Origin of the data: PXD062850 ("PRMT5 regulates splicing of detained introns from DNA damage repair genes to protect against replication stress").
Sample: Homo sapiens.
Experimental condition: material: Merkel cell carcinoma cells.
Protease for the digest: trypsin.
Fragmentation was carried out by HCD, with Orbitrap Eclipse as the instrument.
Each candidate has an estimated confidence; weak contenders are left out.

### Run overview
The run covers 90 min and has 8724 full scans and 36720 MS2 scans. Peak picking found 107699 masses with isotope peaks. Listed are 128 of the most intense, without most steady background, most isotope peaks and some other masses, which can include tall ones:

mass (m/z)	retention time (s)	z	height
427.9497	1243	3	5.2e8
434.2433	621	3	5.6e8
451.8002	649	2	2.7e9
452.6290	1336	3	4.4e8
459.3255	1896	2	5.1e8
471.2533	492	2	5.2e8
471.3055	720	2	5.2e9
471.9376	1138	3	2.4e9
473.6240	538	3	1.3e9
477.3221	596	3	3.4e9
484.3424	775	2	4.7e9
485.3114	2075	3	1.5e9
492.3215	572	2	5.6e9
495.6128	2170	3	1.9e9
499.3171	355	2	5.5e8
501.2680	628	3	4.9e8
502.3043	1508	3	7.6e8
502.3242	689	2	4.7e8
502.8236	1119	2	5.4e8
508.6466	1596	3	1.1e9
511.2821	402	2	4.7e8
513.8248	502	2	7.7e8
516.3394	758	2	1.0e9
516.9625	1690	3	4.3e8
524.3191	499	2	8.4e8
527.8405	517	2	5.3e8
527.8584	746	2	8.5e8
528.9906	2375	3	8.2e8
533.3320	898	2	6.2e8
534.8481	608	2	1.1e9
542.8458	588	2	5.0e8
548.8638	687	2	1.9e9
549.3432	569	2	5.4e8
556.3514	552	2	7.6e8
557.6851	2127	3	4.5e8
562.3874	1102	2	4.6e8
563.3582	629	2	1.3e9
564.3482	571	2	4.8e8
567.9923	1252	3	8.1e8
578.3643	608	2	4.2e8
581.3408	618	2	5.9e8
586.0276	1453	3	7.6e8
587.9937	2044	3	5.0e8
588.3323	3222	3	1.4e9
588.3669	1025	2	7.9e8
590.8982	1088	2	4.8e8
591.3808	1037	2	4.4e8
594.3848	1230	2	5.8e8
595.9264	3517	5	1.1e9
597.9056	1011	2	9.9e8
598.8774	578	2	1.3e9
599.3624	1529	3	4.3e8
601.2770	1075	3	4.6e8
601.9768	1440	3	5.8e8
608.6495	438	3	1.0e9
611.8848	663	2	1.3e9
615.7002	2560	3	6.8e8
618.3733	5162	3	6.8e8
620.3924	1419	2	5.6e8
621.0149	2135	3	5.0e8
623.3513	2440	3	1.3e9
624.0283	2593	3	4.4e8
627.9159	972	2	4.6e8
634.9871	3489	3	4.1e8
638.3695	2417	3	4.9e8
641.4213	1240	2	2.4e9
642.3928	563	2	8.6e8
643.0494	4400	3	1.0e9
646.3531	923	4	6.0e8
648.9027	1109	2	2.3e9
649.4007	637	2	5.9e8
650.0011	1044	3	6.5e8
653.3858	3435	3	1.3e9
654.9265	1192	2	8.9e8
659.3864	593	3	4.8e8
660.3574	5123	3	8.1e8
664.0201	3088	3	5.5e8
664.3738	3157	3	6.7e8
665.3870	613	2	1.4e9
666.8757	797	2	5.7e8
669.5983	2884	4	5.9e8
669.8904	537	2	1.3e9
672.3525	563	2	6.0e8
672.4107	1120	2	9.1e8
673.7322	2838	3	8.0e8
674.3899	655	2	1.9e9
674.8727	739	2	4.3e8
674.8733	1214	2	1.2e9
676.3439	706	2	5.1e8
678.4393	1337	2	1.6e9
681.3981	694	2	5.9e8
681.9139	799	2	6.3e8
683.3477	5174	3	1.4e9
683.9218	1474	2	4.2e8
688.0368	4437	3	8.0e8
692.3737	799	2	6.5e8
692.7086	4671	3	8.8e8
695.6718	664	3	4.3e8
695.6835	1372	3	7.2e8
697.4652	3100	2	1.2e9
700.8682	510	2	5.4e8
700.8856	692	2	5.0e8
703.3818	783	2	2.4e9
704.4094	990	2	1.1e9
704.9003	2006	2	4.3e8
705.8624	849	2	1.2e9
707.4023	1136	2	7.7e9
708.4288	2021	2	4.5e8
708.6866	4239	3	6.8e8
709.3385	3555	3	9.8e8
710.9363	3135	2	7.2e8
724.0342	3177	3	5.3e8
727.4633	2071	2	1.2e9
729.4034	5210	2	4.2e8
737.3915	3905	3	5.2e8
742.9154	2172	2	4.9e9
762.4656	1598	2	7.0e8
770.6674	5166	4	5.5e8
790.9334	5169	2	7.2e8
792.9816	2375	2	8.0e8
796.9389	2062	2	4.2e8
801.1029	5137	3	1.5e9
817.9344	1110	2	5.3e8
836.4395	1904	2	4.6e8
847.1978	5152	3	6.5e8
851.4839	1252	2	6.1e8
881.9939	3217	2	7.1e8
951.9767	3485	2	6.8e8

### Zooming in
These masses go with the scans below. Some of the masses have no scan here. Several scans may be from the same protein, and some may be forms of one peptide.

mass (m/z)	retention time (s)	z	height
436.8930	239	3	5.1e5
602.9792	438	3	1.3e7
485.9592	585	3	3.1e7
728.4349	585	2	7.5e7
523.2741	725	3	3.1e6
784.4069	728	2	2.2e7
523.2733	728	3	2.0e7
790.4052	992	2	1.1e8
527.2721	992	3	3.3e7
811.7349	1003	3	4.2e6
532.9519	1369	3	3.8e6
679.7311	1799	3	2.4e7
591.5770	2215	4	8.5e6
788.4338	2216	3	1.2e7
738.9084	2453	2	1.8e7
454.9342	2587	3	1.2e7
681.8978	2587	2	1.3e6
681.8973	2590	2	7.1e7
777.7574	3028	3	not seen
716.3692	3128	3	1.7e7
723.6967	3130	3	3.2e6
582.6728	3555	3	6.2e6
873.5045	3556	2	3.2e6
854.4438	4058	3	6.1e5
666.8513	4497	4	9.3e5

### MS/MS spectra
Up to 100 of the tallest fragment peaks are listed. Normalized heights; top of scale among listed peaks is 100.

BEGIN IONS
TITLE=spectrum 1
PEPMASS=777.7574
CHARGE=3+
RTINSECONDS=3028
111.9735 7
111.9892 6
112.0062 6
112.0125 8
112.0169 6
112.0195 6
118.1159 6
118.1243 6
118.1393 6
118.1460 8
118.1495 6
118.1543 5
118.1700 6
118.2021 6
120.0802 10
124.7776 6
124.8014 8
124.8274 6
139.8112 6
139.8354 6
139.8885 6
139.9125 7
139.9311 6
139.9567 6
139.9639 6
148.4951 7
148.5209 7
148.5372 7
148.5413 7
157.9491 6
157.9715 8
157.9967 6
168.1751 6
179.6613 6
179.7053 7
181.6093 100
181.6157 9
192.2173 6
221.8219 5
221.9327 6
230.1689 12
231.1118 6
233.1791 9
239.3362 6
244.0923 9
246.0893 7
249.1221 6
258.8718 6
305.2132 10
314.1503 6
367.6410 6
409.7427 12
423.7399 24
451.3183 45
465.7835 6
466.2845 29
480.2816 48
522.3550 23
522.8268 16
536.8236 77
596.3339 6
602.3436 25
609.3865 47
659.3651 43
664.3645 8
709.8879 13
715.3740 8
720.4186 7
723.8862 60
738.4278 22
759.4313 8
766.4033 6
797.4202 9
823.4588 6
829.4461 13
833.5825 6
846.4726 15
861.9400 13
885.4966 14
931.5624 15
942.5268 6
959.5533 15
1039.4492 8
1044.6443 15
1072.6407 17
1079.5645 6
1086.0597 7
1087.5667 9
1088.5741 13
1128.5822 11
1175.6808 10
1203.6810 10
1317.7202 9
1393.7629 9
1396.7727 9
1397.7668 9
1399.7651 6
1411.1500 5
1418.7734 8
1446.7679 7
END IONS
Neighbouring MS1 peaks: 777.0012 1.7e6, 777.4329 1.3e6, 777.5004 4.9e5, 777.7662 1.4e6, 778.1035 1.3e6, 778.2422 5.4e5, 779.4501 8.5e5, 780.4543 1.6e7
Peak identities:
m/z 451.3183: y(1)
m/z 522.3550: y(2)
m/z 609.3865: y(3)
m/z 738.4278: y(4)
m/z 885.4966: y(5)
m/z 1128.5822: y(7)
m/z 846.4726: b(5)
m/z 423.7399: b(5)(2+)
m/z 959.5533: b(6)
m/z 480.2816: b(6)(2+)
m/z 1072.6407: b(7)
m/z 536.8236: b(7)(2+)
m/z 1203.6810: b(8)
m/z 602.3436: b(8)(2+)
m/z 1317.7202: b(9)
m/z 659.3651: b(9)(2+)
m/z 1446.7679: b(10)
m/z 723.8862: b(10)(2+)
m/z 797.4202: b(11)(2+)
m/z 861.9400: b(12)(2+)
m/z 720.4186: y(4)-H2O
m/z 829.4461: b(5)-NH3
m/z 942.5268: b(6)-NH3
m/z 715.3740: b(10)-NH3(2+)
m/z 931.5624: a(6)
m/z 1044.6443: a(7)
m/z 1175.6808: a(8)
m/z 1418.7734: a(10)
m/z 244.0923: NE internal
m/z 246.0893: MN internal
m/z 120.0802: immonium F
m/z 305.2132: tag ion
Leading candidate: (+304.21)-RGEAQLLMNEFESAK(+304.21) - 99%

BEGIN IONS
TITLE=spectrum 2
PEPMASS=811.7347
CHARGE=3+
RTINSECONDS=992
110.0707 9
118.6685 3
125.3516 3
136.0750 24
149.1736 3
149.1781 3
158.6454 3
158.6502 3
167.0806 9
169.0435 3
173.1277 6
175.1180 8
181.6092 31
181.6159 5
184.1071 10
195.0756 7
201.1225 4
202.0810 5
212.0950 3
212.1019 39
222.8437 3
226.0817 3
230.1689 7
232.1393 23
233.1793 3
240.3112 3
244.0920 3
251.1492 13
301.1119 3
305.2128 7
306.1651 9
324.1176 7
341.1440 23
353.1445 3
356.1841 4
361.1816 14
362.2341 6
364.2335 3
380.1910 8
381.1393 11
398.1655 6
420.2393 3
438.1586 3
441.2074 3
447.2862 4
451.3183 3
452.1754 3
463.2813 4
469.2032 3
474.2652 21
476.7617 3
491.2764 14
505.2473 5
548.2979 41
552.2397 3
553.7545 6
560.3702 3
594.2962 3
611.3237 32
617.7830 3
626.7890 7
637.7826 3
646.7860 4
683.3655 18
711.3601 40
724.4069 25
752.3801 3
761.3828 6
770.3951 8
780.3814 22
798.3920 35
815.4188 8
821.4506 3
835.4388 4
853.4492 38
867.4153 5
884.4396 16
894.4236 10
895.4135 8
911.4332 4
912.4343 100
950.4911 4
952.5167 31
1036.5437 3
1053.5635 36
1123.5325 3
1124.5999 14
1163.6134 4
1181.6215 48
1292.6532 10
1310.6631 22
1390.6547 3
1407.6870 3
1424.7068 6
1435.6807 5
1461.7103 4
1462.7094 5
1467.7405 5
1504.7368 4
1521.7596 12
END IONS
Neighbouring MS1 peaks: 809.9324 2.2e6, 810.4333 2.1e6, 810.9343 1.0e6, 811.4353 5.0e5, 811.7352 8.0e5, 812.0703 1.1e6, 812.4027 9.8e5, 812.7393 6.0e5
Peak identities:
m/z 175.1180: y(1)
m/z 232.1393: y(2)
m/z 361.1816: y(3)
m/z 474.2652: y(4)
m/z 611.3237: y(5)
m/z 306.1651: y(5)(2+)
m/z 724.4069: y(6)
m/z 853.4492: y(7)
m/z 952.5167: y(8)
m/z 476.7617: y(8)(2+)
m/z 1053.5635: y(9)
m/z 1124.5999: y(10)
m/z 1181.6215: y(11)
m/z 1310.6631: y(12)
m/z 1424.7068: y(13)
m/z 1521.7596: y(14)
m/z 761.3828: y(14)(2+)
m/z 362.2341: b(1)
m/z 491.2764: b(2)
m/z 548.2979: b(3)
m/z 711.3601: b(4)
m/z 798.3920: b(5)
m/z 912.4343: b(6)
m/z 1123.5325: b(8)
m/z 594.2962: y(5)-NH3
m/z 835.4388: y(7)-H2O
m/z 1036.5437: y(9)-NH3
m/z 1163.6134: y(11)-H2O
m/z 1292.6532: y(12)-H2O
m/z 1407.6870: y(13)-NH3
m/z 1504.7368: y(14)-NH3
m/z 752.3801: y(14)-H2O(2+)
m/z 780.3814: b(5)-H2O
m/z 894.4236: b(6)-H2O
m/z 895.4135: b(6)-NH3
m/z 463.2813: a(2)
m/z 683.3655: a(4)
m/z 770.3951: a(5)
m/z 884.4396: a(6)
m/z 173.1277: TV-CO internal
m/z 184.1071: NP-CO internal
m/z 201.1225: TV internal
m/z 202.0810: SN internal
m/z 212.1019: NP internal
m/z 226.0817: NE-H2O internal
m/z 244.0920: NE internal
m/z 251.1492: IH internal
m/z 301.1119: NEG internal
m/z 341.1440: PNE internal
m/z 364.2335: IHL internal
m/z 380.1910: EIH internal
m/z 398.1655: PNEG internal
m/z 469.2032: PNEGA internal
m/z 110.0707: immonium H
m/z 136.0750: immonium Y
m/z 305.2128: tag ion
Leading candidate: (+304.21)-GEGYSNPNEGATVEIHLEGR - 99%

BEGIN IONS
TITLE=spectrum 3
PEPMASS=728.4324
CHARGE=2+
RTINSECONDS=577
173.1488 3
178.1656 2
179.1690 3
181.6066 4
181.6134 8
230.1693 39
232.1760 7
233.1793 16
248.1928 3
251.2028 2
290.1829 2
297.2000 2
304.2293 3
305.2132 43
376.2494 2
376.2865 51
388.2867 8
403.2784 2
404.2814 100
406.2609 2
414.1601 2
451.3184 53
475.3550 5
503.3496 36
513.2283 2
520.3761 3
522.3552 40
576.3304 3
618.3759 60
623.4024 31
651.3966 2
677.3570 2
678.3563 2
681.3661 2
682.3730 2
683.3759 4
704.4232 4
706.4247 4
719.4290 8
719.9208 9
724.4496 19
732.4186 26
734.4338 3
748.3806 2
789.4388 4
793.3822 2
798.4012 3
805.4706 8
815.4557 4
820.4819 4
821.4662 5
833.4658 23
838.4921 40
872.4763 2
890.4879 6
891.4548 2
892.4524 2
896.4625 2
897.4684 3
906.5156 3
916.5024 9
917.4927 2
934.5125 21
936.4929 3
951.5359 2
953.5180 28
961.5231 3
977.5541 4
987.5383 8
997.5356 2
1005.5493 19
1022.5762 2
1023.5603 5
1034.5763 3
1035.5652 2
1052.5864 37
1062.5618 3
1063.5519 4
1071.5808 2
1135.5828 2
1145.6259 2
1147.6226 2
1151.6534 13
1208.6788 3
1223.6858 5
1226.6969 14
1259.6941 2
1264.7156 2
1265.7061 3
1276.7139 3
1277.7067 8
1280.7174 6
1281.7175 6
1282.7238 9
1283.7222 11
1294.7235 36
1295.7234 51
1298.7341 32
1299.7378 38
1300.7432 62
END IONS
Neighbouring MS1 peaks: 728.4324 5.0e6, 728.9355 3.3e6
Peak identities:
m/z 451.3184: y(1)
m/z 522.3552: y(2)
m/z 623.4024: y(3)
m/z 724.4496: y(4)
m/z 838.4921: y(5)
m/z 953.5180: y(6)
m/z 1052.5864: y(7)
m/z 404.2814: b(1)
m/z 503.3496: b(2)
m/z 618.3759: b(3)
m/z 732.4186: b(4)
m/z 833.4658: b(5)
m/z 934.5125: b(6)
m/z 1005.5493: b(7)
m/z 820.4819: y(5)-H2O
m/z 821.4662: y(5)-NH3
m/z 936.4929: y(6)-NH3
m/z 1034.5763: y(7)-H2O
m/z 1035.5652: y(7)-NH3
m/z 815.4557: b(5)-H2O
m/z 916.5024: b(6)-H2O
m/z 917.4927: b(6)-NH3
m/z 987.5383: b(7)-H2O
m/z 376.2865: a(1)
m/z 475.3550: a(2)
m/z 704.4232: a(4)
m/z 805.4706: a(5)
m/z 906.5156: a(6)
m/z 977.5541: a(7)
m/z 719.4290: p-H2O(2+)
m/z 719.9208: p-NH3(2+)
m/z 305.2132: tag ion
Leading candidate: (+304.21)-VVDNTTAK(+304.21) - 99%

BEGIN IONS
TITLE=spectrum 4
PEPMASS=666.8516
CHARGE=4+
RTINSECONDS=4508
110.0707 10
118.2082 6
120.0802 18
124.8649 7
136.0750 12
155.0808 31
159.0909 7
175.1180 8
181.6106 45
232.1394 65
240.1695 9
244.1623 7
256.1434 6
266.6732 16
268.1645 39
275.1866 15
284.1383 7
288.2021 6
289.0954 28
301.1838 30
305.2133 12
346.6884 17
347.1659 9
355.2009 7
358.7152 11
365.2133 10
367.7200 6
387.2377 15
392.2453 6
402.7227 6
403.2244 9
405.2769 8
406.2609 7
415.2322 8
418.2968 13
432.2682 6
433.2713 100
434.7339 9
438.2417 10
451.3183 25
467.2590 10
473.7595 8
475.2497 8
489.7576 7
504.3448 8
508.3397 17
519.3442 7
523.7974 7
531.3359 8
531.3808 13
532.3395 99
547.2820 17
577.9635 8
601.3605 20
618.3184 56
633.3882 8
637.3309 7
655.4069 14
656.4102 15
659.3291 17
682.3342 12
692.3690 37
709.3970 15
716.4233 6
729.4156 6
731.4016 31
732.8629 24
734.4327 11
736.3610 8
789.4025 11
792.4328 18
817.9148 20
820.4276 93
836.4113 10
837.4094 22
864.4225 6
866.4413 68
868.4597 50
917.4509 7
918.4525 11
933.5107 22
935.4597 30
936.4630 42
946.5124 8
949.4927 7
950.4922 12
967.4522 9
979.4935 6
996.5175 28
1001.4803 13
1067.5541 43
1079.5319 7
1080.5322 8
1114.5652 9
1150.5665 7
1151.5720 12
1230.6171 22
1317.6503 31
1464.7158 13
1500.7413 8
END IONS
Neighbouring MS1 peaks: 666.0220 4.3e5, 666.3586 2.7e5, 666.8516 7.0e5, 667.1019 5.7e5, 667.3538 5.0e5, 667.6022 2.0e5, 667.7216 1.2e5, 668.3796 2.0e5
Peak identities:
m/z 175.1180: y(1)
m/z 232.1394: y(2)
m/z 347.1659: y(3)
m/z 547.2820: y(5)
m/z 618.3184: y(6)
m/z 731.4016: y(7)
m/z 868.4597: y(8)
m/z 434.7339: y(8)(2+)
m/z 996.5175: y(9)
m/z 1067.5541: y(10)
m/z 1230.6171: y(11)
m/z 1317.6503: y(12)
m/z 659.3291: y(12)(2+)
m/z 1464.7158: y(13)
m/z 732.8629: y(13)(2+)
m/z 789.4025: y(14)(2+)
m/z 817.9148: y(15)(2+)
m/z 866.4413: y(16)(2+)
m/z 577.9635: y(16)(3+)
m/z 433.2713: b(1)
m/z 532.3395: b(2)
m/z 692.3690: b(3)
m/z 820.4276: b(4)
m/z 933.5107: b(5)
m/z 979.4935: y(9)-NH3
m/z 489.7576: y(9)-H2O(2+)
m/z 405.2769: a(1)
m/z 504.3448: a(2)
m/z 792.4328: a(4)
m/z 155.0808: PG internal
m/z 268.1645: LPG internal
m/z 289.0954: C(+57.02)Q internal
m/z 415.2322: PGLF internal
m/z 110.0707: immonium H
m/z 120.0802: immonium F
m/z 136.0750: immonium Y
m/z 305.2133: tag ion
Leading candidate: (+304.21)-QVC(+57.02)QLPGLFSYAQHIASIDGR - 99%

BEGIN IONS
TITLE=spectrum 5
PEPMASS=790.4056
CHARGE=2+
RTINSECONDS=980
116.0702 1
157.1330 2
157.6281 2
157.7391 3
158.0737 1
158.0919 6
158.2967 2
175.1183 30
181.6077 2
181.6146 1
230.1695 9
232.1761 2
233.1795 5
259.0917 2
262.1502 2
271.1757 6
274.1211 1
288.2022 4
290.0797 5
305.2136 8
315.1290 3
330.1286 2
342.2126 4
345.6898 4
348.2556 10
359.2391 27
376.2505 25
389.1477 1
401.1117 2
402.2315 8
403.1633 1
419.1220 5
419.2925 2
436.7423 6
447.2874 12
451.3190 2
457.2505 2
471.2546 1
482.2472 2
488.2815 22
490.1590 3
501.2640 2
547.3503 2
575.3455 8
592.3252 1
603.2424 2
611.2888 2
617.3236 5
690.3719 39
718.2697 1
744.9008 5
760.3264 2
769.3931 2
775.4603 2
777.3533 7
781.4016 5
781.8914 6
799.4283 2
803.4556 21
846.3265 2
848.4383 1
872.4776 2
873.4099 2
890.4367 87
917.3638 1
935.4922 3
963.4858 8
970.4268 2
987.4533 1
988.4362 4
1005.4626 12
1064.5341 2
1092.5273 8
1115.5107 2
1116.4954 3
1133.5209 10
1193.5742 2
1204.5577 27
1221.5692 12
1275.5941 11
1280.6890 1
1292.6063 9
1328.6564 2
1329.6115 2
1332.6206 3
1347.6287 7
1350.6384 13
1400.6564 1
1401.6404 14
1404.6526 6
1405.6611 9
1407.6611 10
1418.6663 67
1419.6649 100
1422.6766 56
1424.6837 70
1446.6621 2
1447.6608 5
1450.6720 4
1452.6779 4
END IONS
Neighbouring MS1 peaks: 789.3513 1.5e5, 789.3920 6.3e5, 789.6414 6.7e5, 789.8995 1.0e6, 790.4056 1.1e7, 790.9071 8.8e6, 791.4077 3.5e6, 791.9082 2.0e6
Peak identities:
m/z 175.1183: y(1)
m/z 288.2022: y(2)
m/z 359.2391: y(3)
m/z 488.2815: y(4)
m/z 617.3236: y(5)
m/z 777.3533: y(6)
m/z 890.4367: y(7)
m/z 1005.4626: y(8)
m/z 1133.5209: y(9)
m/z 1204.5577: y(10)
m/z 376.2505: b(1)
m/z 447.2874: b(2)
m/z 575.3455: b(3)
m/z 690.3719: b(4)
m/z 803.4556: b(5)
m/z 963.4858: b(6)
m/z 1092.5273: b(7)
m/z 1221.5692: b(8)
m/z 1292.6063: b(9)
m/z 158.0919: y(1)-NH3
m/z 271.1757: y(2)-NH3
m/z 342.2126: y(3)-NH3
m/z 471.2546: y(4)-NH3
m/z 760.3264: y(6)-NH3
m/z 873.4099: y(7)-NH3
m/z 987.4533: y(8)-H2O
m/z 988.4362: y(8)-NH3
m/z 1115.5107: y(9)-H2O
m/z 1116.4954: y(9)-NH3
m/z 348.2556: a(1)
m/z 419.2925: a(2)
m/z 547.3503: a(3)
m/z 775.4603: a(5)
m/z 935.4922: a(6)
m/z 1064.5341: a(7)
m/z 1193.5742: a(8)
m/z 781.4016: p-H2O(2+)
m/z 781.8914: p-NH3(2+)
m/z 259.0917: EE internal
m/z 274.1211: LC(+57.02) internal
m/z 290.0797: C(+57.02)E internal
m/z 315.1290: AQD internal
m/z 330.1286: EEA internal
m/z 389.1477: DLC(+57.02) internal
m/z 401.1117: C(+57.02)EE-H2O internal
m/z 403.1633: LC(+57.02)E internal
m/z 419.1220: C(+57.02)EE internal
m/z 490.1590: C(+57.02)EEA internal
m/z 305.2136: tag ion
Leading candidate: (+304.21)-AAQDLC(+57.02)EEALR - 99%

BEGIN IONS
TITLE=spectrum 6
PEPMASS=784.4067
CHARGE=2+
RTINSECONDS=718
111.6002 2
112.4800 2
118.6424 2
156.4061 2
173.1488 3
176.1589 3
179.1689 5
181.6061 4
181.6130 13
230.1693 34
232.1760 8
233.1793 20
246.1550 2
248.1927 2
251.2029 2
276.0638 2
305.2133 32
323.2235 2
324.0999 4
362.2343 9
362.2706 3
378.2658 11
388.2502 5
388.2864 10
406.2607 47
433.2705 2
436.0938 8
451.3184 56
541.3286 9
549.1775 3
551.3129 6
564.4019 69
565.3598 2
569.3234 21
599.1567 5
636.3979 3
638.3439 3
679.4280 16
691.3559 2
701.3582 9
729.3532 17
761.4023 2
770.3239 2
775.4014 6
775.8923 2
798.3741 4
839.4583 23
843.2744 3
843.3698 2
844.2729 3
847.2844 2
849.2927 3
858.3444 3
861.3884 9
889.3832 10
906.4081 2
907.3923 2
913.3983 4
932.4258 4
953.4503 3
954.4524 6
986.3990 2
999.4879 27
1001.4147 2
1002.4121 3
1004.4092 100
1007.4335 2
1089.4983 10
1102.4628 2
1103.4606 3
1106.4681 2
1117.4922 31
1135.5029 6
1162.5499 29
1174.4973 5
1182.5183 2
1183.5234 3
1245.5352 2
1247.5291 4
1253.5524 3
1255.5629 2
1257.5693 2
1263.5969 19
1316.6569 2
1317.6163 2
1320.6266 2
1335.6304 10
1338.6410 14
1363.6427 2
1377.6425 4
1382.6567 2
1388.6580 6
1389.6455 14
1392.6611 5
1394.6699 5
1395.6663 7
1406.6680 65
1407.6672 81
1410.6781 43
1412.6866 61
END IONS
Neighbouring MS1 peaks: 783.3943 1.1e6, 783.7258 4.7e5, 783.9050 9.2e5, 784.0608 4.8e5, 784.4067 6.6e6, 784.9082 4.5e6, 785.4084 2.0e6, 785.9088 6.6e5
Peak identities:
m/z 451.3184: y(1)
m/z 564.4019: y(2)
m/z 679.4280: y(3)
m/z 839.4583: y(4)
m/z 999.4879: y(5)
m/z 1162.5499: y(6)
m/z 406.2607: b(1)
m/z 569.3234: b(2)
m/z 729.3532: b(3)
m/z 889.3832: b(4)
m/z 1004.4092: b(5)
m/z 1117.4922: b(6)
m/z 551.3129: b(2)-H2O
m/z 986.3990: b(5)-H2O
m/z 378.2658: a(1)
m/z 541.3286: a(2)
m/z 701.3582: a(3)
m/z 861.3884: a(4)
m/z 1089.4983: a(6)
m/z 775.4014: p-H2O(2+)
m/z 775.8923: p-NH3(2+)
m/z 276.0638: C(+57.02)D internal
m/z 324.0999: YC(+57.02) internal
m/z 436.0938: C(+57.02)C(+57.02)D internal
m/z 549.1775: C(+57.02)C(+57.02)DL internal
m/z 599.1567: YC(+57.02)C(+57.02)D internal
m/z 305.2133: tag ion
Leading candidate: (+304.21)-TYC(+57.02)C(+57.02)DLK(+304.21) - 99%

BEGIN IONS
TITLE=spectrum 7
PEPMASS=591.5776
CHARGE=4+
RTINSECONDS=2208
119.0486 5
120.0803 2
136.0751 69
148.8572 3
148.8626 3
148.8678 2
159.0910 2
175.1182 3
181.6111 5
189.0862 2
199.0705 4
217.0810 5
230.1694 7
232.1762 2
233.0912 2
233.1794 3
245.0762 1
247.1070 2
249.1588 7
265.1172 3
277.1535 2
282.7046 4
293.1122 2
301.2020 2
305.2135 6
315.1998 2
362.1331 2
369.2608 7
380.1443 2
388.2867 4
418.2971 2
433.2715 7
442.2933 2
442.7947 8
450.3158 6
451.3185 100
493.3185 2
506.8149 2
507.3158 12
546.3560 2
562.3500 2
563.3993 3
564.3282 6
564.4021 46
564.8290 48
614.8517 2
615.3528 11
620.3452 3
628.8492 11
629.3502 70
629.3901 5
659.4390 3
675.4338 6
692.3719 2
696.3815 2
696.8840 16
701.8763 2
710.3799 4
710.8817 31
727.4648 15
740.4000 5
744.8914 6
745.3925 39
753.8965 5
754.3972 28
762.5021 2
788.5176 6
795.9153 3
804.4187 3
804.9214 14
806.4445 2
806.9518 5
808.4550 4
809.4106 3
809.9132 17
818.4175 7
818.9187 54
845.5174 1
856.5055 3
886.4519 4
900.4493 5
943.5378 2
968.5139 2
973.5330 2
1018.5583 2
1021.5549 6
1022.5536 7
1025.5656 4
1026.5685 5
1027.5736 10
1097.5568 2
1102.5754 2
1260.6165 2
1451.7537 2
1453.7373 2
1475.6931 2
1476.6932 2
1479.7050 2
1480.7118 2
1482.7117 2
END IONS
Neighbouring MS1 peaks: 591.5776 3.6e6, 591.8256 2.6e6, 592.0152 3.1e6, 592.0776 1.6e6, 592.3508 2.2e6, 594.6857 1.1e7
Peak identities:
m/z 451.3185: y(1)
m/z 564.4021: y(2)
m/z 282.7046: y(2)(2+)
m/z 727.4648: y(3)
m/z 856.5055: y(4)
m/z 943.5378: y(5)
m/z 1479.7050: y(9)
m/z 369.2608: b(1)(2+)
m/z 442.7947: b(2)(2+)
m/z 507.3158: b(3)(2+)
m/z 564.8290: b(4)(2+)
m/z 629.3502: b(5)(2+)
m/z 710.8817: b(6)(2+)
m/z 754.3972: b(7)(2+)
m/z 818.9187: b(8)(2+)
m/z 900.4493: b(9)(2+)
m/z 620.3452: b(5)-H2O(2+)
m/z 701.8763: b(6)-H2O(2+)
m/z 745.3925: b(7)-H2O(2+)
m/z 809.9132: b(8)-H2O(2+)
m/z 189.0862: SE-CO internal
m/z 199.0705: SE-H2O internal
m/z 217.0810: SE internal
m/z 245.0762: ED internal
m/z 249.1588: YL-CO internal
m/z 265.1172: EY-CO internal
m/z 277.1535: YL internal
m/z 293.1122: EY internal
m/z 362.1331: EYS-H2O internal
m/z 380.1443: EYS internal
m/z 120.0803: immonium F
m/z 136.0751: immonium Y
m/z 305.2135: tag ion
m/z 1480.7118: y(9) isotope
Leading candidate: (+304.21)-K(+304.21)FEDEYSEYLK(+304.21) - 99%

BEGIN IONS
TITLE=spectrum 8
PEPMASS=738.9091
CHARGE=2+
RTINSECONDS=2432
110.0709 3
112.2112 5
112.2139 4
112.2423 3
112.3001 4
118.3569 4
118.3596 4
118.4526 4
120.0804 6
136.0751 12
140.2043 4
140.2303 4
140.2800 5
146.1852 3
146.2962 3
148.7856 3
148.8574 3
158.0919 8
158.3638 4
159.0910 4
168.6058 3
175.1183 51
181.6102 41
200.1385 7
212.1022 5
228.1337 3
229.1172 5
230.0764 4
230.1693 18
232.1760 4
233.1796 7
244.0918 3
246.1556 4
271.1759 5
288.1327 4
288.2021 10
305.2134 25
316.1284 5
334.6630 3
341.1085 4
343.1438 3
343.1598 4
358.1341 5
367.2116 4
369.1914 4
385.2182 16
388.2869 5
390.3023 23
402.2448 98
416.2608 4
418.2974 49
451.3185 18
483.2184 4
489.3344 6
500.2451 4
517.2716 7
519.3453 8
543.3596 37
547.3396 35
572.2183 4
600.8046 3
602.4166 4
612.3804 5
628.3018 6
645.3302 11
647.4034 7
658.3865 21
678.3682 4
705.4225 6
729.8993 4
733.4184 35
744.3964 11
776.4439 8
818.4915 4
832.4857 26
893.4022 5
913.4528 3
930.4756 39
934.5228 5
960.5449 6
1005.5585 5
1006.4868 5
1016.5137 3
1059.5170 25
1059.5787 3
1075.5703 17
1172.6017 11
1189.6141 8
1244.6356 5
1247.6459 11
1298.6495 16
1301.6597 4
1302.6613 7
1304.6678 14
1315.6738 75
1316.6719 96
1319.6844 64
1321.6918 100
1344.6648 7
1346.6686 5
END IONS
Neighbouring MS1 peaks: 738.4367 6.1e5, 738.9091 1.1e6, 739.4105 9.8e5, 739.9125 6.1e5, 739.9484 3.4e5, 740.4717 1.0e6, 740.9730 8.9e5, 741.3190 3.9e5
Peak identities:
m/z 175.1183: y(1)
m/z 288.2021: y(2)
m/z 402.2448: y(3)
m/z 517.2716: y(4)
m/z 645.3302: y(5)
m/z 744.3964: y(6)
m/z 930.4756: y(7)
m/z 1059.5170: y(8)
m/z 418.2974: b(1)
m/z 547.3396: b(2)
m/z 733.4184: b(3)
m/z 832.4857: b(4)
m/z 960.5449: b(5)
m/z 1075.5703: b(6)
m/z 1189.6141: b(7)
m/z 158.0919: y(1)-NH3
m/z 271.1759: y(2)-NH3
m/z 385.2182: y(3)-NH3
m/z 500.2451: y(4)-NH3
m/z 628.3018: y(5)-NH3
m/z 913.4528: y(7)-NH3
m/z 390.3023: a(1)
m/z 519.3453: a(2)
m/z 705.4225: a(3)
m/z 729.8993: p-H2O(2+)
m/z 343.1598: VQD internal
m/z 358.1341: QDN internal
m/z 159.0910: immonium W
m/z 305.2134: tag ion
Leading candidate: (+304.21)-LEWVQDNIR - 99%

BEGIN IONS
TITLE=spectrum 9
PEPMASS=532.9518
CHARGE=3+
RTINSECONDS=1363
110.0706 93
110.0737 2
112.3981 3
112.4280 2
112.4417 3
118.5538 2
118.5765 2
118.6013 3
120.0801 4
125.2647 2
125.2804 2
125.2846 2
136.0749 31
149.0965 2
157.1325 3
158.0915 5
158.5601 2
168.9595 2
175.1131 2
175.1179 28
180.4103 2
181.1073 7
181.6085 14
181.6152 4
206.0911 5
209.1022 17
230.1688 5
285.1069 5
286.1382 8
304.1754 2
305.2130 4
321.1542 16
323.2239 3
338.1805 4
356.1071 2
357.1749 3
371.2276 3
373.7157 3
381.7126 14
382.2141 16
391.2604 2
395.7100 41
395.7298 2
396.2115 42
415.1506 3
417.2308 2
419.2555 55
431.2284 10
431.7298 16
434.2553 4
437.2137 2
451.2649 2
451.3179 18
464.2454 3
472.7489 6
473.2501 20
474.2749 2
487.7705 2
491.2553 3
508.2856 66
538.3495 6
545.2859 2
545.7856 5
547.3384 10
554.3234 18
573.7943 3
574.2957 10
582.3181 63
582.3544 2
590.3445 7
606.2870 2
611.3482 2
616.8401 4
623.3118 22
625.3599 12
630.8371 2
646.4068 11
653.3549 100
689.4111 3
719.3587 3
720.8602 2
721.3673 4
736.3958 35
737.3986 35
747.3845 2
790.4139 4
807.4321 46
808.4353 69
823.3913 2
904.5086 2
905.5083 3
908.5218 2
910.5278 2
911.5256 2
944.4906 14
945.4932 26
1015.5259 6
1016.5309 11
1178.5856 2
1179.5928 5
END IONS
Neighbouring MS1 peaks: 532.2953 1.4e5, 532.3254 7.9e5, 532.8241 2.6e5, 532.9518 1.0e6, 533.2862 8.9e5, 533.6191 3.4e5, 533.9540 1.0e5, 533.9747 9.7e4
Peak identities:
m/z 175.1179: y(1)
m/z 338.1805: y(2)
m/z 451.2649: y(3)
m/z 508.2856: y(4)
m/z 623.3118: y(5)
m/z 736.3958: y(6)
m/z 807.4321: y(7)
m/z 944.4906: y(8)
m/z 472.7489: y(8)(2+)
m/z 1015.5259: y(9)
m/z 1178.5856: y(10)
m/z 419.2555: b(1)
m/z 582.3181: b(2)
m/z 653.3549: b(3)
m/z 790.4139: b(4)
m/z 395.7100: b(4)(2+)
m/z 431.2284: b(5)(2+)
m/z 487.7705: b(6)(2+)
m/z 545.2859: b(7)(2+)
m/z 573.7943: b(8)(2+)
m/z 158.0915: y(1)-NH3
m/z 321.1542: y(2)-NH3
m/z 491.2553: y(4)-NH3
m/z 606.2870: y(5)-NH3
m/z 391.2604: a(1)
m/z 554.3234: a(2)
m/z 625.3599: a(3)
m/z 181.1073: AH-CO internal
m/z 209.1022: AH internal
m/z 286.1382: LDG internal
m/z 357.1749: ALDG internal
m/z 437.2137: HALD internal
m/z 110.0706: immonium H
m/z 136.0749: immonium Y
m/z 305.2130: tag ion
m/z 396.2115: b(4)(2+) isotope
Leading candidate: (+304.21)-NYAHALDGLYR - 99%

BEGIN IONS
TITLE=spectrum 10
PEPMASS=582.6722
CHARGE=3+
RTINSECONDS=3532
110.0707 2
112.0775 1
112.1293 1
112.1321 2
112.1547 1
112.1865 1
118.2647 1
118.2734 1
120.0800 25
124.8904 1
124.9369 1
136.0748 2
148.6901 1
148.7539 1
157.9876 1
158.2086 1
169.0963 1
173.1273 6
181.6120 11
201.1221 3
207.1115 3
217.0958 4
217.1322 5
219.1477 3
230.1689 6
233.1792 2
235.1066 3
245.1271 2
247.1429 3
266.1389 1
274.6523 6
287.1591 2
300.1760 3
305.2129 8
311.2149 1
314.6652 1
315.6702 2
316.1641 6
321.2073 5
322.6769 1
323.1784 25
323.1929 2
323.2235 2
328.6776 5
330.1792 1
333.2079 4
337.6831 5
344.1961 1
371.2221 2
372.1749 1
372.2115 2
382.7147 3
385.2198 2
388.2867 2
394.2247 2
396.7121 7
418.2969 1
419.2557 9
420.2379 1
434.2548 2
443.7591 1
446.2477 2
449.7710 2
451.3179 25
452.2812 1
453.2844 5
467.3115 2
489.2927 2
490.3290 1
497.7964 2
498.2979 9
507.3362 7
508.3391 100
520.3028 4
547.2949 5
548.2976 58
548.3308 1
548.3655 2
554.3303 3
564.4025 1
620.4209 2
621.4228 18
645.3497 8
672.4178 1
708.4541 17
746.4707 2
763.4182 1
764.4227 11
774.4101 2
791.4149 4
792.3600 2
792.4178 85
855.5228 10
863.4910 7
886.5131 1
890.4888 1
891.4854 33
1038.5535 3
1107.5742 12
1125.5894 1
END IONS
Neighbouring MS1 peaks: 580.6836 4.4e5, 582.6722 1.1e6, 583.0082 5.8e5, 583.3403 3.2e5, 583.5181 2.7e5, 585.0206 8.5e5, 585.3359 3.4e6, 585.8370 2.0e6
Peak identities:
m/z 451.3179: y(1)
m/z 508.3391: y(2)
m/z 621.4228: y(3)
m/z 311.2149: y(3)(2+)
m/z 708.4541: y(4)
m/z 855.5228: y(5)
m/z 419.2557: b(1)
m/z 548.2976: b(2)
m/z 645.3497: b(3)
m/z 792.4178: b(4)
m/z 891.4854: b(5)
m/z 1038.5535: b(6)
m/z 1125.5894: b(7)
m/z 490.3290: y(2)-H2O
m/z 774.4101: b(4)-H2O
m/z 1107.5742: b(7)-H2O
m/z 520.3028: a(2)
m/z 764.4227: a(4)
m/z 863.4910: a(5)
m/z 173.1273: SL-CO internal
m/z 201.1221: SL internal
m/z 207.1115: FS-CO internal
m/z 217.0958: FS-H2O internal
m/z 217.1322: PF-CO internal
m/z 219.1477: FV-CO internal
m/z 235.1066: FS internal
m/z 245.1271: PF internal
m/z 247.1429: FV internal
m/z 344.1961: PFV internal
m/z 120.0800: immonium F
m/z 305.2129: tag ion
Leading candidate: (+304.21)-NEPFVFSLGK(+304.21) - 99%

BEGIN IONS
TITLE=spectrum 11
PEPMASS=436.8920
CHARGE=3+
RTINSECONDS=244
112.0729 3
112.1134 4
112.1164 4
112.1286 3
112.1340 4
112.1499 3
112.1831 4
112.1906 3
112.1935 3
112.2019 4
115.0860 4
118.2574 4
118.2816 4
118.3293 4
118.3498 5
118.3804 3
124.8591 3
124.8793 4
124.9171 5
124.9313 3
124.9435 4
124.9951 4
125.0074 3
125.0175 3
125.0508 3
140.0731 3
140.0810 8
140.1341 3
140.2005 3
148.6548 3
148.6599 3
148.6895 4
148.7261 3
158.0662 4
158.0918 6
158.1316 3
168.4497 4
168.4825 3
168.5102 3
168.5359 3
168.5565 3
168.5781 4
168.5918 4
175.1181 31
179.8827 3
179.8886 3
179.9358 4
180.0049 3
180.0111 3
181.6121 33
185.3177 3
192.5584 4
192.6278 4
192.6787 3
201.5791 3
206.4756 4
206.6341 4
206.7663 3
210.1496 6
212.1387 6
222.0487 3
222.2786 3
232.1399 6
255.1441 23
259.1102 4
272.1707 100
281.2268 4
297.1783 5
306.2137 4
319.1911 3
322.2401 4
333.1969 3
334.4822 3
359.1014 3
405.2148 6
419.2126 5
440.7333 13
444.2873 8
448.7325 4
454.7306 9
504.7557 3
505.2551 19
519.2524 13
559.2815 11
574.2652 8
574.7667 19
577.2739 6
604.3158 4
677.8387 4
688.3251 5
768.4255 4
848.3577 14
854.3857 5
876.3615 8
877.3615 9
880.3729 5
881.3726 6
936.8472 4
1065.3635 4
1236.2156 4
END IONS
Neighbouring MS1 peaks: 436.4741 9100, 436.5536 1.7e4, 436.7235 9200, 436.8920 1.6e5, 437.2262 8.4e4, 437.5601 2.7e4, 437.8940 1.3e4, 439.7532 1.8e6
Peak identities:
m/z 175.1181: y(1)
m/z 272.1707: y(2)
m/z 559.2815: y(5)
m/z 688.3251: y(6)
m/z 848.3577: y(7)
m/z 419.2126: b(4)(2+)
m/z 454.7306: b(5)(2+)
m/z 519.2524: b(6)(2+)
m/z 158.0918: y(1)-NH3
m/z 255.1441: y(2)-NH3
m/z 604.3158: b(2)-NH3
Leading candidate: (+304.21)-RC(+57.02)ESAEPR - 99%

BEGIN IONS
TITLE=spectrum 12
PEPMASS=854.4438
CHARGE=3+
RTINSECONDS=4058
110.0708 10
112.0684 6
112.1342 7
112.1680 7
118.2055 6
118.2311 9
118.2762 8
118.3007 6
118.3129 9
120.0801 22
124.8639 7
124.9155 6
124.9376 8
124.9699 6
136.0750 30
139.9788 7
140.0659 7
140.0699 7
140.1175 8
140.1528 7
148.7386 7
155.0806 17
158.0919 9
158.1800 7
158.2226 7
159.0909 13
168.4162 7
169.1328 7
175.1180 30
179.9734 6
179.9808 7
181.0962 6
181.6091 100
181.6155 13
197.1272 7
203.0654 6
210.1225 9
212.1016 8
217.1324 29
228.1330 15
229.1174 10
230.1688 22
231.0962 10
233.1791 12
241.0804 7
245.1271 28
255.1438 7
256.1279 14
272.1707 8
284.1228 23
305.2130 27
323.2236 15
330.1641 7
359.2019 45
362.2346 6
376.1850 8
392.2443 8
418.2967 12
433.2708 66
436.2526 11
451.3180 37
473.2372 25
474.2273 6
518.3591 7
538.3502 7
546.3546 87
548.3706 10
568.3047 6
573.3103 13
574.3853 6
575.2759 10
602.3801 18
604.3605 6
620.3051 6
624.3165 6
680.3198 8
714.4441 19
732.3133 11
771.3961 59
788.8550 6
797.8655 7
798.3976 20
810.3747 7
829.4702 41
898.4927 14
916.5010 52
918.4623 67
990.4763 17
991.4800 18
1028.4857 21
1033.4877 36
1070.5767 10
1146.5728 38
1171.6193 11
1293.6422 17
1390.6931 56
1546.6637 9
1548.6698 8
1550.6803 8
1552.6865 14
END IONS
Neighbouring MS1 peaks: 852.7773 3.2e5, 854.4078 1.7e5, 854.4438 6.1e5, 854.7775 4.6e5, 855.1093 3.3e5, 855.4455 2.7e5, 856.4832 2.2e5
Peak identities:
m/z 175.1180: y(1)
m/z 272.1707: y(2)
m/z 359.2019: y(3)
m/z 474.2273: y(4)
m/z 575.2759: y(5)
m/z 771.3961: y(7)
m/z 918.4623: y(8)
m/z 1033.4877: y(9)
m/z 1146.5728: y(10)
m/z 1293.6422: y(11)
m/z 1390.6931: y(12)
m/z 433.2708: b(1)
m/z 546.3546: b(2)
m/z 714.4441: b(4)
m/z 829.4702: b(5)
m/z 916.5010: b(6)
m/z 1070.5767: b(8)
m/z 1171.6193: b(9)
m/z 158.0919: y(1)-NH3
m/z 255.1438: y(2)-NH3
m/z 898.4927: b(6)-H2O
m/z 518.3591: a(2)
m/z 155.0806: PG internal
m/z 169.1328: PV-CO internal
m/z 197.1272: PV internal
m/z 203.0654: DS internal
m/z 217.1324: PF-CO internal
m/z 229.1174: LD internal
m/z 245.1271: PF internal
m/z 256.1279: PGT internal
m/z 284.1228: PAD internal
m/z 376.1850: FLD internal
m/z 473.2372: PFLD internal
m/z 620.3051: PFLDF internal
m/z 120.0801: immonium F
m/z 305.2130: tag ion
Leading candidate: (+304.21)-QLPADSPGTPFLDFPVTDSPR - 99%

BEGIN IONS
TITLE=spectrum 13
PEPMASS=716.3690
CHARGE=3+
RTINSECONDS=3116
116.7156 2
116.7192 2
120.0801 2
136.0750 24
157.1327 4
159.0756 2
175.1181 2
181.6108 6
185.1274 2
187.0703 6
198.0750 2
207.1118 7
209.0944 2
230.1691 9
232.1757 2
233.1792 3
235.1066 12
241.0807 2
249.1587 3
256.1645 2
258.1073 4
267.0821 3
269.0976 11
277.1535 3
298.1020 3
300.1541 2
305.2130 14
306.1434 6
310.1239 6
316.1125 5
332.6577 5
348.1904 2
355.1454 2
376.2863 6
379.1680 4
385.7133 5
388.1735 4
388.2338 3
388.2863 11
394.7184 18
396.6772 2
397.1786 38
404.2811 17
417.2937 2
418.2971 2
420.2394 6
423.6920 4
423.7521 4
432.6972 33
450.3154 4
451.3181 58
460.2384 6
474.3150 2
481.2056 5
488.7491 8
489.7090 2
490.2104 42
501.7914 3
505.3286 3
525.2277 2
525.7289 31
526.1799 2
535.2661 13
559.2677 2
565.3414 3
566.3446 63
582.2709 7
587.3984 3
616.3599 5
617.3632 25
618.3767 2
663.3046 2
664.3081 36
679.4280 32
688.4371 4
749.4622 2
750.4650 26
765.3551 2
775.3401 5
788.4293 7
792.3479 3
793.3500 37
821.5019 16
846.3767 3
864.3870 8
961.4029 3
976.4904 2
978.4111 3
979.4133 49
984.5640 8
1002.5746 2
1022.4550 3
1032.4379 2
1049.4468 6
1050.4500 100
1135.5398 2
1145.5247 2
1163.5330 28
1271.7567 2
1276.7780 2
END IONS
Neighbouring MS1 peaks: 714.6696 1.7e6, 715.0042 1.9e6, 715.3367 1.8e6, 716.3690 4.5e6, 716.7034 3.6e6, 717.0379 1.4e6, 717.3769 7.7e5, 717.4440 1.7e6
Peak identities:
m/z 451.3181: y(1)
m/z 566.3446: y(2)
m/z 679.4280: y(3)
m/z 750.4650: y(4)
m/z 821.5019: y(5)
m/z 984.5640: y(6)
m/z 420.2394: b(1)
m/z 535.2661: b(2)
m/z 664.3081: b(3)
m/z 793.3500: b(4)
m/z 864.3870: b(5)
m/z 979.4133: b(6)
m/z 1050.4500: b(7)
m/z 1163.5330: b(8)
m/z 775.3401: b(4)-H2O
m/z 846.3767: b(5)-H2O
m/z 961.4029: b(6)-H2O
m/z 1032.4379: b(7)-H2O
m/z 1145.5247: b(8)-H2O
m/z 765.3551: a(4)
m/z 1022.4550: a(7)
m/z 1135.5398: a(8)
m/z 157.1327: AI-CO internal
m/z 159.0756: AD-CO internal
m/z 185.1274: AI internal
m/z 187.0703: AD internal
m/z 207.1118: YA-CO internal
m/z 235.1066: YA internal
m/z 249.1587: IY-CO internal
m/z 256.1645: AAL internal
m/z 258.1073: ADA internal
m/z 277.1535: IY internal
m/z 298.1020: EAD-H2O internal
m/z 300.1541: DAI internal
m/z 306.1434: YAA internal
m/z 316.1125: EAD internal
m/z 348.1904: AIY internal
m/z 136.0750: immonium Y
m/z 305.2130: tag ion
Leading candidate: (+304.21)-DDEEADAIYAALDK(+304.21) - 99%

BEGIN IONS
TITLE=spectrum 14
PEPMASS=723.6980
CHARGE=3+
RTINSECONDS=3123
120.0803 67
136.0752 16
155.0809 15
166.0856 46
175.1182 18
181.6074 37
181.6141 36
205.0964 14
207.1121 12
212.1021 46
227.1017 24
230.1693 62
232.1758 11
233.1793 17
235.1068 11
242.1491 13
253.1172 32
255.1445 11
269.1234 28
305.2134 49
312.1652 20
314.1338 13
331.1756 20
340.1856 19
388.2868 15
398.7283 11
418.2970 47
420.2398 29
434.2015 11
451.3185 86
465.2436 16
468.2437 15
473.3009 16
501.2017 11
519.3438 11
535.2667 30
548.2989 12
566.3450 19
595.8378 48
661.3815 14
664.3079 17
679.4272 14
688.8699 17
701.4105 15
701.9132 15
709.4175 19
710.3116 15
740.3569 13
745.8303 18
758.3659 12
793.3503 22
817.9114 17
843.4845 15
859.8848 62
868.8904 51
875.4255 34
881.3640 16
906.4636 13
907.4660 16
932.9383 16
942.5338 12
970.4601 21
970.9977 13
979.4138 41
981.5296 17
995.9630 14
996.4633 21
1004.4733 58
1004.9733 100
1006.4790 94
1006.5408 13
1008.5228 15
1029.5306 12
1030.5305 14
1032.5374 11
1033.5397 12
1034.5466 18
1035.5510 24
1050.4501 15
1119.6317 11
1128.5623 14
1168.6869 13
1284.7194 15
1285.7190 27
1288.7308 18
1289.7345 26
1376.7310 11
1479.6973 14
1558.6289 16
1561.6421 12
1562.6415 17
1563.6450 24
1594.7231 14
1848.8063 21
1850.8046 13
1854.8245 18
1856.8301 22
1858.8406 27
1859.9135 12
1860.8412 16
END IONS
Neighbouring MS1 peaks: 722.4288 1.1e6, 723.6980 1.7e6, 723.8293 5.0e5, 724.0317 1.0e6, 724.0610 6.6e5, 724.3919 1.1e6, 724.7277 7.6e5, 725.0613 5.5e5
Peak identities: none made
Leading candidate: none found

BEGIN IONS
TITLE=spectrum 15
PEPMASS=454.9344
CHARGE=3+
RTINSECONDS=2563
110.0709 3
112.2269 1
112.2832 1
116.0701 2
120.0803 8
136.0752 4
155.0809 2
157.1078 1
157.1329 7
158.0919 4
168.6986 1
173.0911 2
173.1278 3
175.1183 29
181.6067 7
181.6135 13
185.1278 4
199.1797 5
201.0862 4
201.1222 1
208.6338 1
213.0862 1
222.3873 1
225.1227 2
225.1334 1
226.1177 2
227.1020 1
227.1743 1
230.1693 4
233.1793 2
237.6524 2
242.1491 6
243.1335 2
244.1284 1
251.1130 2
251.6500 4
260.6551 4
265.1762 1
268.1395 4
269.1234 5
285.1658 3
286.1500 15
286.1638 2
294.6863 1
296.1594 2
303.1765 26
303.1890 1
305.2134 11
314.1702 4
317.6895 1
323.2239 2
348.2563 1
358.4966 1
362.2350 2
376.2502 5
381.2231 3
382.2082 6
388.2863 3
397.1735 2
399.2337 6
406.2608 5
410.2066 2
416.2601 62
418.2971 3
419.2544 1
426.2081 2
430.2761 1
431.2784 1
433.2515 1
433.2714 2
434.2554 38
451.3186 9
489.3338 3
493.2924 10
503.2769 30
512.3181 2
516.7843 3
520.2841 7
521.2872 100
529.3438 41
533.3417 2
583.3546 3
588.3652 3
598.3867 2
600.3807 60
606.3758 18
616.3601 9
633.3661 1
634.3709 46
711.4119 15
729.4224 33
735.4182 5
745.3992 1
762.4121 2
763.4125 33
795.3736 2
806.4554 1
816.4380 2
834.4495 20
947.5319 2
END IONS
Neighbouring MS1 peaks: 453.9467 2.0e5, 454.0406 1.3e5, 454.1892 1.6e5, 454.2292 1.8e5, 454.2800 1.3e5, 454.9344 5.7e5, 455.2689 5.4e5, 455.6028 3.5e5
Peak identities:
m/z 175.1183: y(1)
m/z 303.1765: y(2)
m/z 416.2601: y(3)
m/z 208.6338: y(3)(2+)
m/z 529.3438: y(4)
m/z 265.1762: y(4)(2+)
m/z 600.3807: y(5)
m/z 729.4224: y(6)
m/z 434.2554: b(1)
m/z 521.2872: b(2)
m/z 634.3709: b(3)
m/z 763.4125: b(4)
m/z 834.4495: b(5)
m/z 947.5319: b(6)
m/z 157.1078: y(1)-H2O
m/z 158.0919: y(1)-NH3
m/z 285.1658: y(2)-H2O
m/z 286.1500: y(2)-NH3
m/z 399.2337: y(3)-NH3
m/z 512.3181: y(4)-NH3
m/z 583.3546: y(5)-NH3
m/z 711.4119: y(6)-H2O
m/z 503.2769: b(2)-H2O
m/z 616.3601: b(3)-H2O
m/z 745.3992: b(4)-H2O
m/z 816.4380: b(5)-H2O
m/z 406.2608: a(1)
m/z 493.2924: a(2)
m/z 606.3758: a(3)
m/z 735.4182: a(4)
m/z 806.4554: a(5)
m/z 157.1329: AL-CO internal
m/z 173.0911: EA-CO internal
m/z 173.1278: SL-CO internal
m/z 185.1278: AL internal
m/z 199.1797: LL-CO internal
m/z 201.0862: EA internal
m/z 201.1222: SL internal
m/z 225.1227: LE-H2O internal
m/z 227.1743: LL internal
m/z 242.1491: LQ internal
m/z 243.1335: LE internal
m/z 296.1594: LEA-H2O internal
m/z 314.1702: LEA internal
m/z 305.2134: tag ion
Leading candidate: (+304.21)-ESLEALLQR - 99%

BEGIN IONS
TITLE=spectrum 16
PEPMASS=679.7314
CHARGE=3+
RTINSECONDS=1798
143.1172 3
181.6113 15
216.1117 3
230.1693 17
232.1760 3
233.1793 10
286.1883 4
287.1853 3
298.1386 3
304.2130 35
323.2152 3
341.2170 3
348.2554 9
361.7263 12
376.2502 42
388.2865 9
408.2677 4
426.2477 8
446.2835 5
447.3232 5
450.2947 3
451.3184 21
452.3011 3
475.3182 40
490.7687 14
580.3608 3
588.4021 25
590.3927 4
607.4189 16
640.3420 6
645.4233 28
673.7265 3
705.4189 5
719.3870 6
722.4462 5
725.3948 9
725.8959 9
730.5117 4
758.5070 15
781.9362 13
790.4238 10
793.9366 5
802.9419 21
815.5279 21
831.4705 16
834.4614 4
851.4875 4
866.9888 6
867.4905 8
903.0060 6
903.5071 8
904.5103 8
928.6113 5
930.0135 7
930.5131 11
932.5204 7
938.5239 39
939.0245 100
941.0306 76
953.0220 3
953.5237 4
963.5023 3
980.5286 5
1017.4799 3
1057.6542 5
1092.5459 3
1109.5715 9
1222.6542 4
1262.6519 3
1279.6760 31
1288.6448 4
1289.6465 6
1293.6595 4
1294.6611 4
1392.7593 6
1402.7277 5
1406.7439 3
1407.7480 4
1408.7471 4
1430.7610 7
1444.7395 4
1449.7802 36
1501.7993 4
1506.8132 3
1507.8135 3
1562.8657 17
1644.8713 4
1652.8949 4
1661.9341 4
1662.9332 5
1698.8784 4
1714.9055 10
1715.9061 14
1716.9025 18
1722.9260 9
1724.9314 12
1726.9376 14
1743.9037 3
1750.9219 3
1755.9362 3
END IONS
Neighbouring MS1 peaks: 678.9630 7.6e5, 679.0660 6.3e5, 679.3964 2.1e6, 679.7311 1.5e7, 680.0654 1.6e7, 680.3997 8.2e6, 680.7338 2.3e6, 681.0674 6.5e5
Peak identities:
m/z 451.3184: y(1)
m/z 607.4189: y(2)
m/z 304.2130: y(2)(2+)
m/z 722.4462: y(3)
m/z 361.7263: y(3)(2+)
m/z 851.4875: y(4)
m/z 426.2477: y(4)(2+)
m/z 980.5286: y(5)
m/z 490.7687: y(5)(2+)
m/z 1109.5715: y(6)
m/z 1222.6542: y(7)
m/z 1279.6760: y(8)
m/z 640.3420: y(8)(2+)
m/z 1392.7593: y(9)
m/z 1449.7802: y(10)
m/z 725.3948: y(10)(2+)
m/z 1562.8657: y(11)
m/z 781.9362: y(11)(2+)
m/z 1661.9341: y(12)
m/z 831.4705: y(12)(2+)
m/z 376.2502: b(1)
m/z 475.3182: b(2)
m/z 588.4021: b(3)
m/z 645.4233: b(4)
m/z 758.5070: b(5)
m/z 815.5279: b(6)
m/z 928.6113: b(7)
m/z 1057.6542: b(8)
m/z 1430.7610: b(11)
m/z 793.9366: b(12)(2+)
m/z 590.3927: y(2)-NH3
m/z 705.4189: y(3)-NH3
m/z 834.4614: y(4)-NH3
m/z 963.5023: y(5)-NH3
m/z 1092.5459: y(6)-NH3
m/z 1262.6519: y(8)-NH3
m/z 348.2554: a(1)
m/z 447.3232: a(2)
m/z 730.5117: a(5)
m/z 673.7265: p-H2O(3+)
m/z 341.2170: IGIG internal
m/z 725.8959: y(10)(2+) isotope
m/z 1662.9332: y(12) isotope
Leading candidate: (+304.21)-AVIGIGIEEEDRK(+304.21) - 99%

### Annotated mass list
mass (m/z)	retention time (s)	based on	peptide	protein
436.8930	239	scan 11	(+304.21)-RC(+57.02)ESAEPR	PRPF6
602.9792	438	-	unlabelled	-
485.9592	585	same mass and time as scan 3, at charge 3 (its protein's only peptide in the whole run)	(+304.21)-VVDNTTAK(+304.21)	RAB1B (or a close relative) (rests on one peptide)
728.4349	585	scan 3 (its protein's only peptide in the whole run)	(+304.21)-VVDNTTAK(+304.21)	RAB1B (or a close relative) (rests on one peptide)
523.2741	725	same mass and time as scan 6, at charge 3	(+304.21)-TYC(+57.02)C(+57.02)DLK(+304.21)	MTCH2
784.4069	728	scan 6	(+304.21)-TYC(+57.02)C(+57.02)DLK(+304.21)	MTCH2
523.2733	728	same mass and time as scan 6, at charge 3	(+304.21)-TYC(+57.02)C(+57.02)DLK(+304.21)	MTCH2
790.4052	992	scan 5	(+304.21)-AAQDLC(+57.02)EEALR	PRPF6
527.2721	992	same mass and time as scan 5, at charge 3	(+304.21)-AAQDLC(+57.02)EEALR	PRPF6
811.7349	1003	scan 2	(+304.21)-GEGYSNPNEGATVEIHLEGR	FKBP5
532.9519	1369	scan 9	(+304.21)-NYAHALDGLYR	SLC25A10
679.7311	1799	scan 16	(+304.21)-AVIGIGIEEEDRK(+304.21)	PRPF6
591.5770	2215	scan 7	(+304.21)-K(+304.21)FEDEYSEYLK(+304.21)	PPIL3
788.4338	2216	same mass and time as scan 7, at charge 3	(+304.21)-K(+304.21)FEDEYSEYLK(+304.21)	PPIL3
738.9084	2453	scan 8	(+304.21)-LEWVQDNIR	PRPF6
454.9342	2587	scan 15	(+304.21)-ESLEALLQR	PRPF6
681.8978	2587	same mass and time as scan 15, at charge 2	(+304.21)-ESLEALLQR	PRPF6
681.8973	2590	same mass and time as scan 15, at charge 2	(+304.21)-ESLEALLQR	PRPF6
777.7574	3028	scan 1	(+304.21)-RGEAQLLMNEFESAK(+304.21)	FKBP5
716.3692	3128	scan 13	(+304.21)-DDEEADAIYAALDK(+304.21)	PRPF6
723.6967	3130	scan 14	unlabelled	-
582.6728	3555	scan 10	(+304.21)-NEPFVFSLGK(+304.21)	FKBP5
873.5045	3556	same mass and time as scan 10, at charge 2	(+304.21)-NEPFVFSLGK(+304.21)	FKBP5
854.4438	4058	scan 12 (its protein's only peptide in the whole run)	(+304.21)-QLPADSPGTPFLDFPVTDSPR	DOP1B (rests on one peptide)
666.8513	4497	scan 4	(+304.21)-QVC(+57.02)QLPGLFSYAQHIASIDGR	MTCH2

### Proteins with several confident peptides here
- Scans 1, 2 and 10: 3 peptides of Peptidyl-prolyl cis-trans isomerase FKBP5 (FKBP5, Q13451). These scans cover residues 74-83, 156-175 and 357-371 of its 457 residues.
- Scans 4 and 6: 2 peptides of Mitochondrial carrier homolog 2 (MTCH2, Q9Y6C9). These scans cover residues 47-67 and 294-300 of its 303 residues.
- Scans 5, 8, 11, 13, 15 and 16: 6 peptides of Pre-mRNA-processing factor 6 (PRPF6, O94906). These scans cover residues 97-110, 528-540, 591-599, 684-703 and 900-907 of its 941 residues.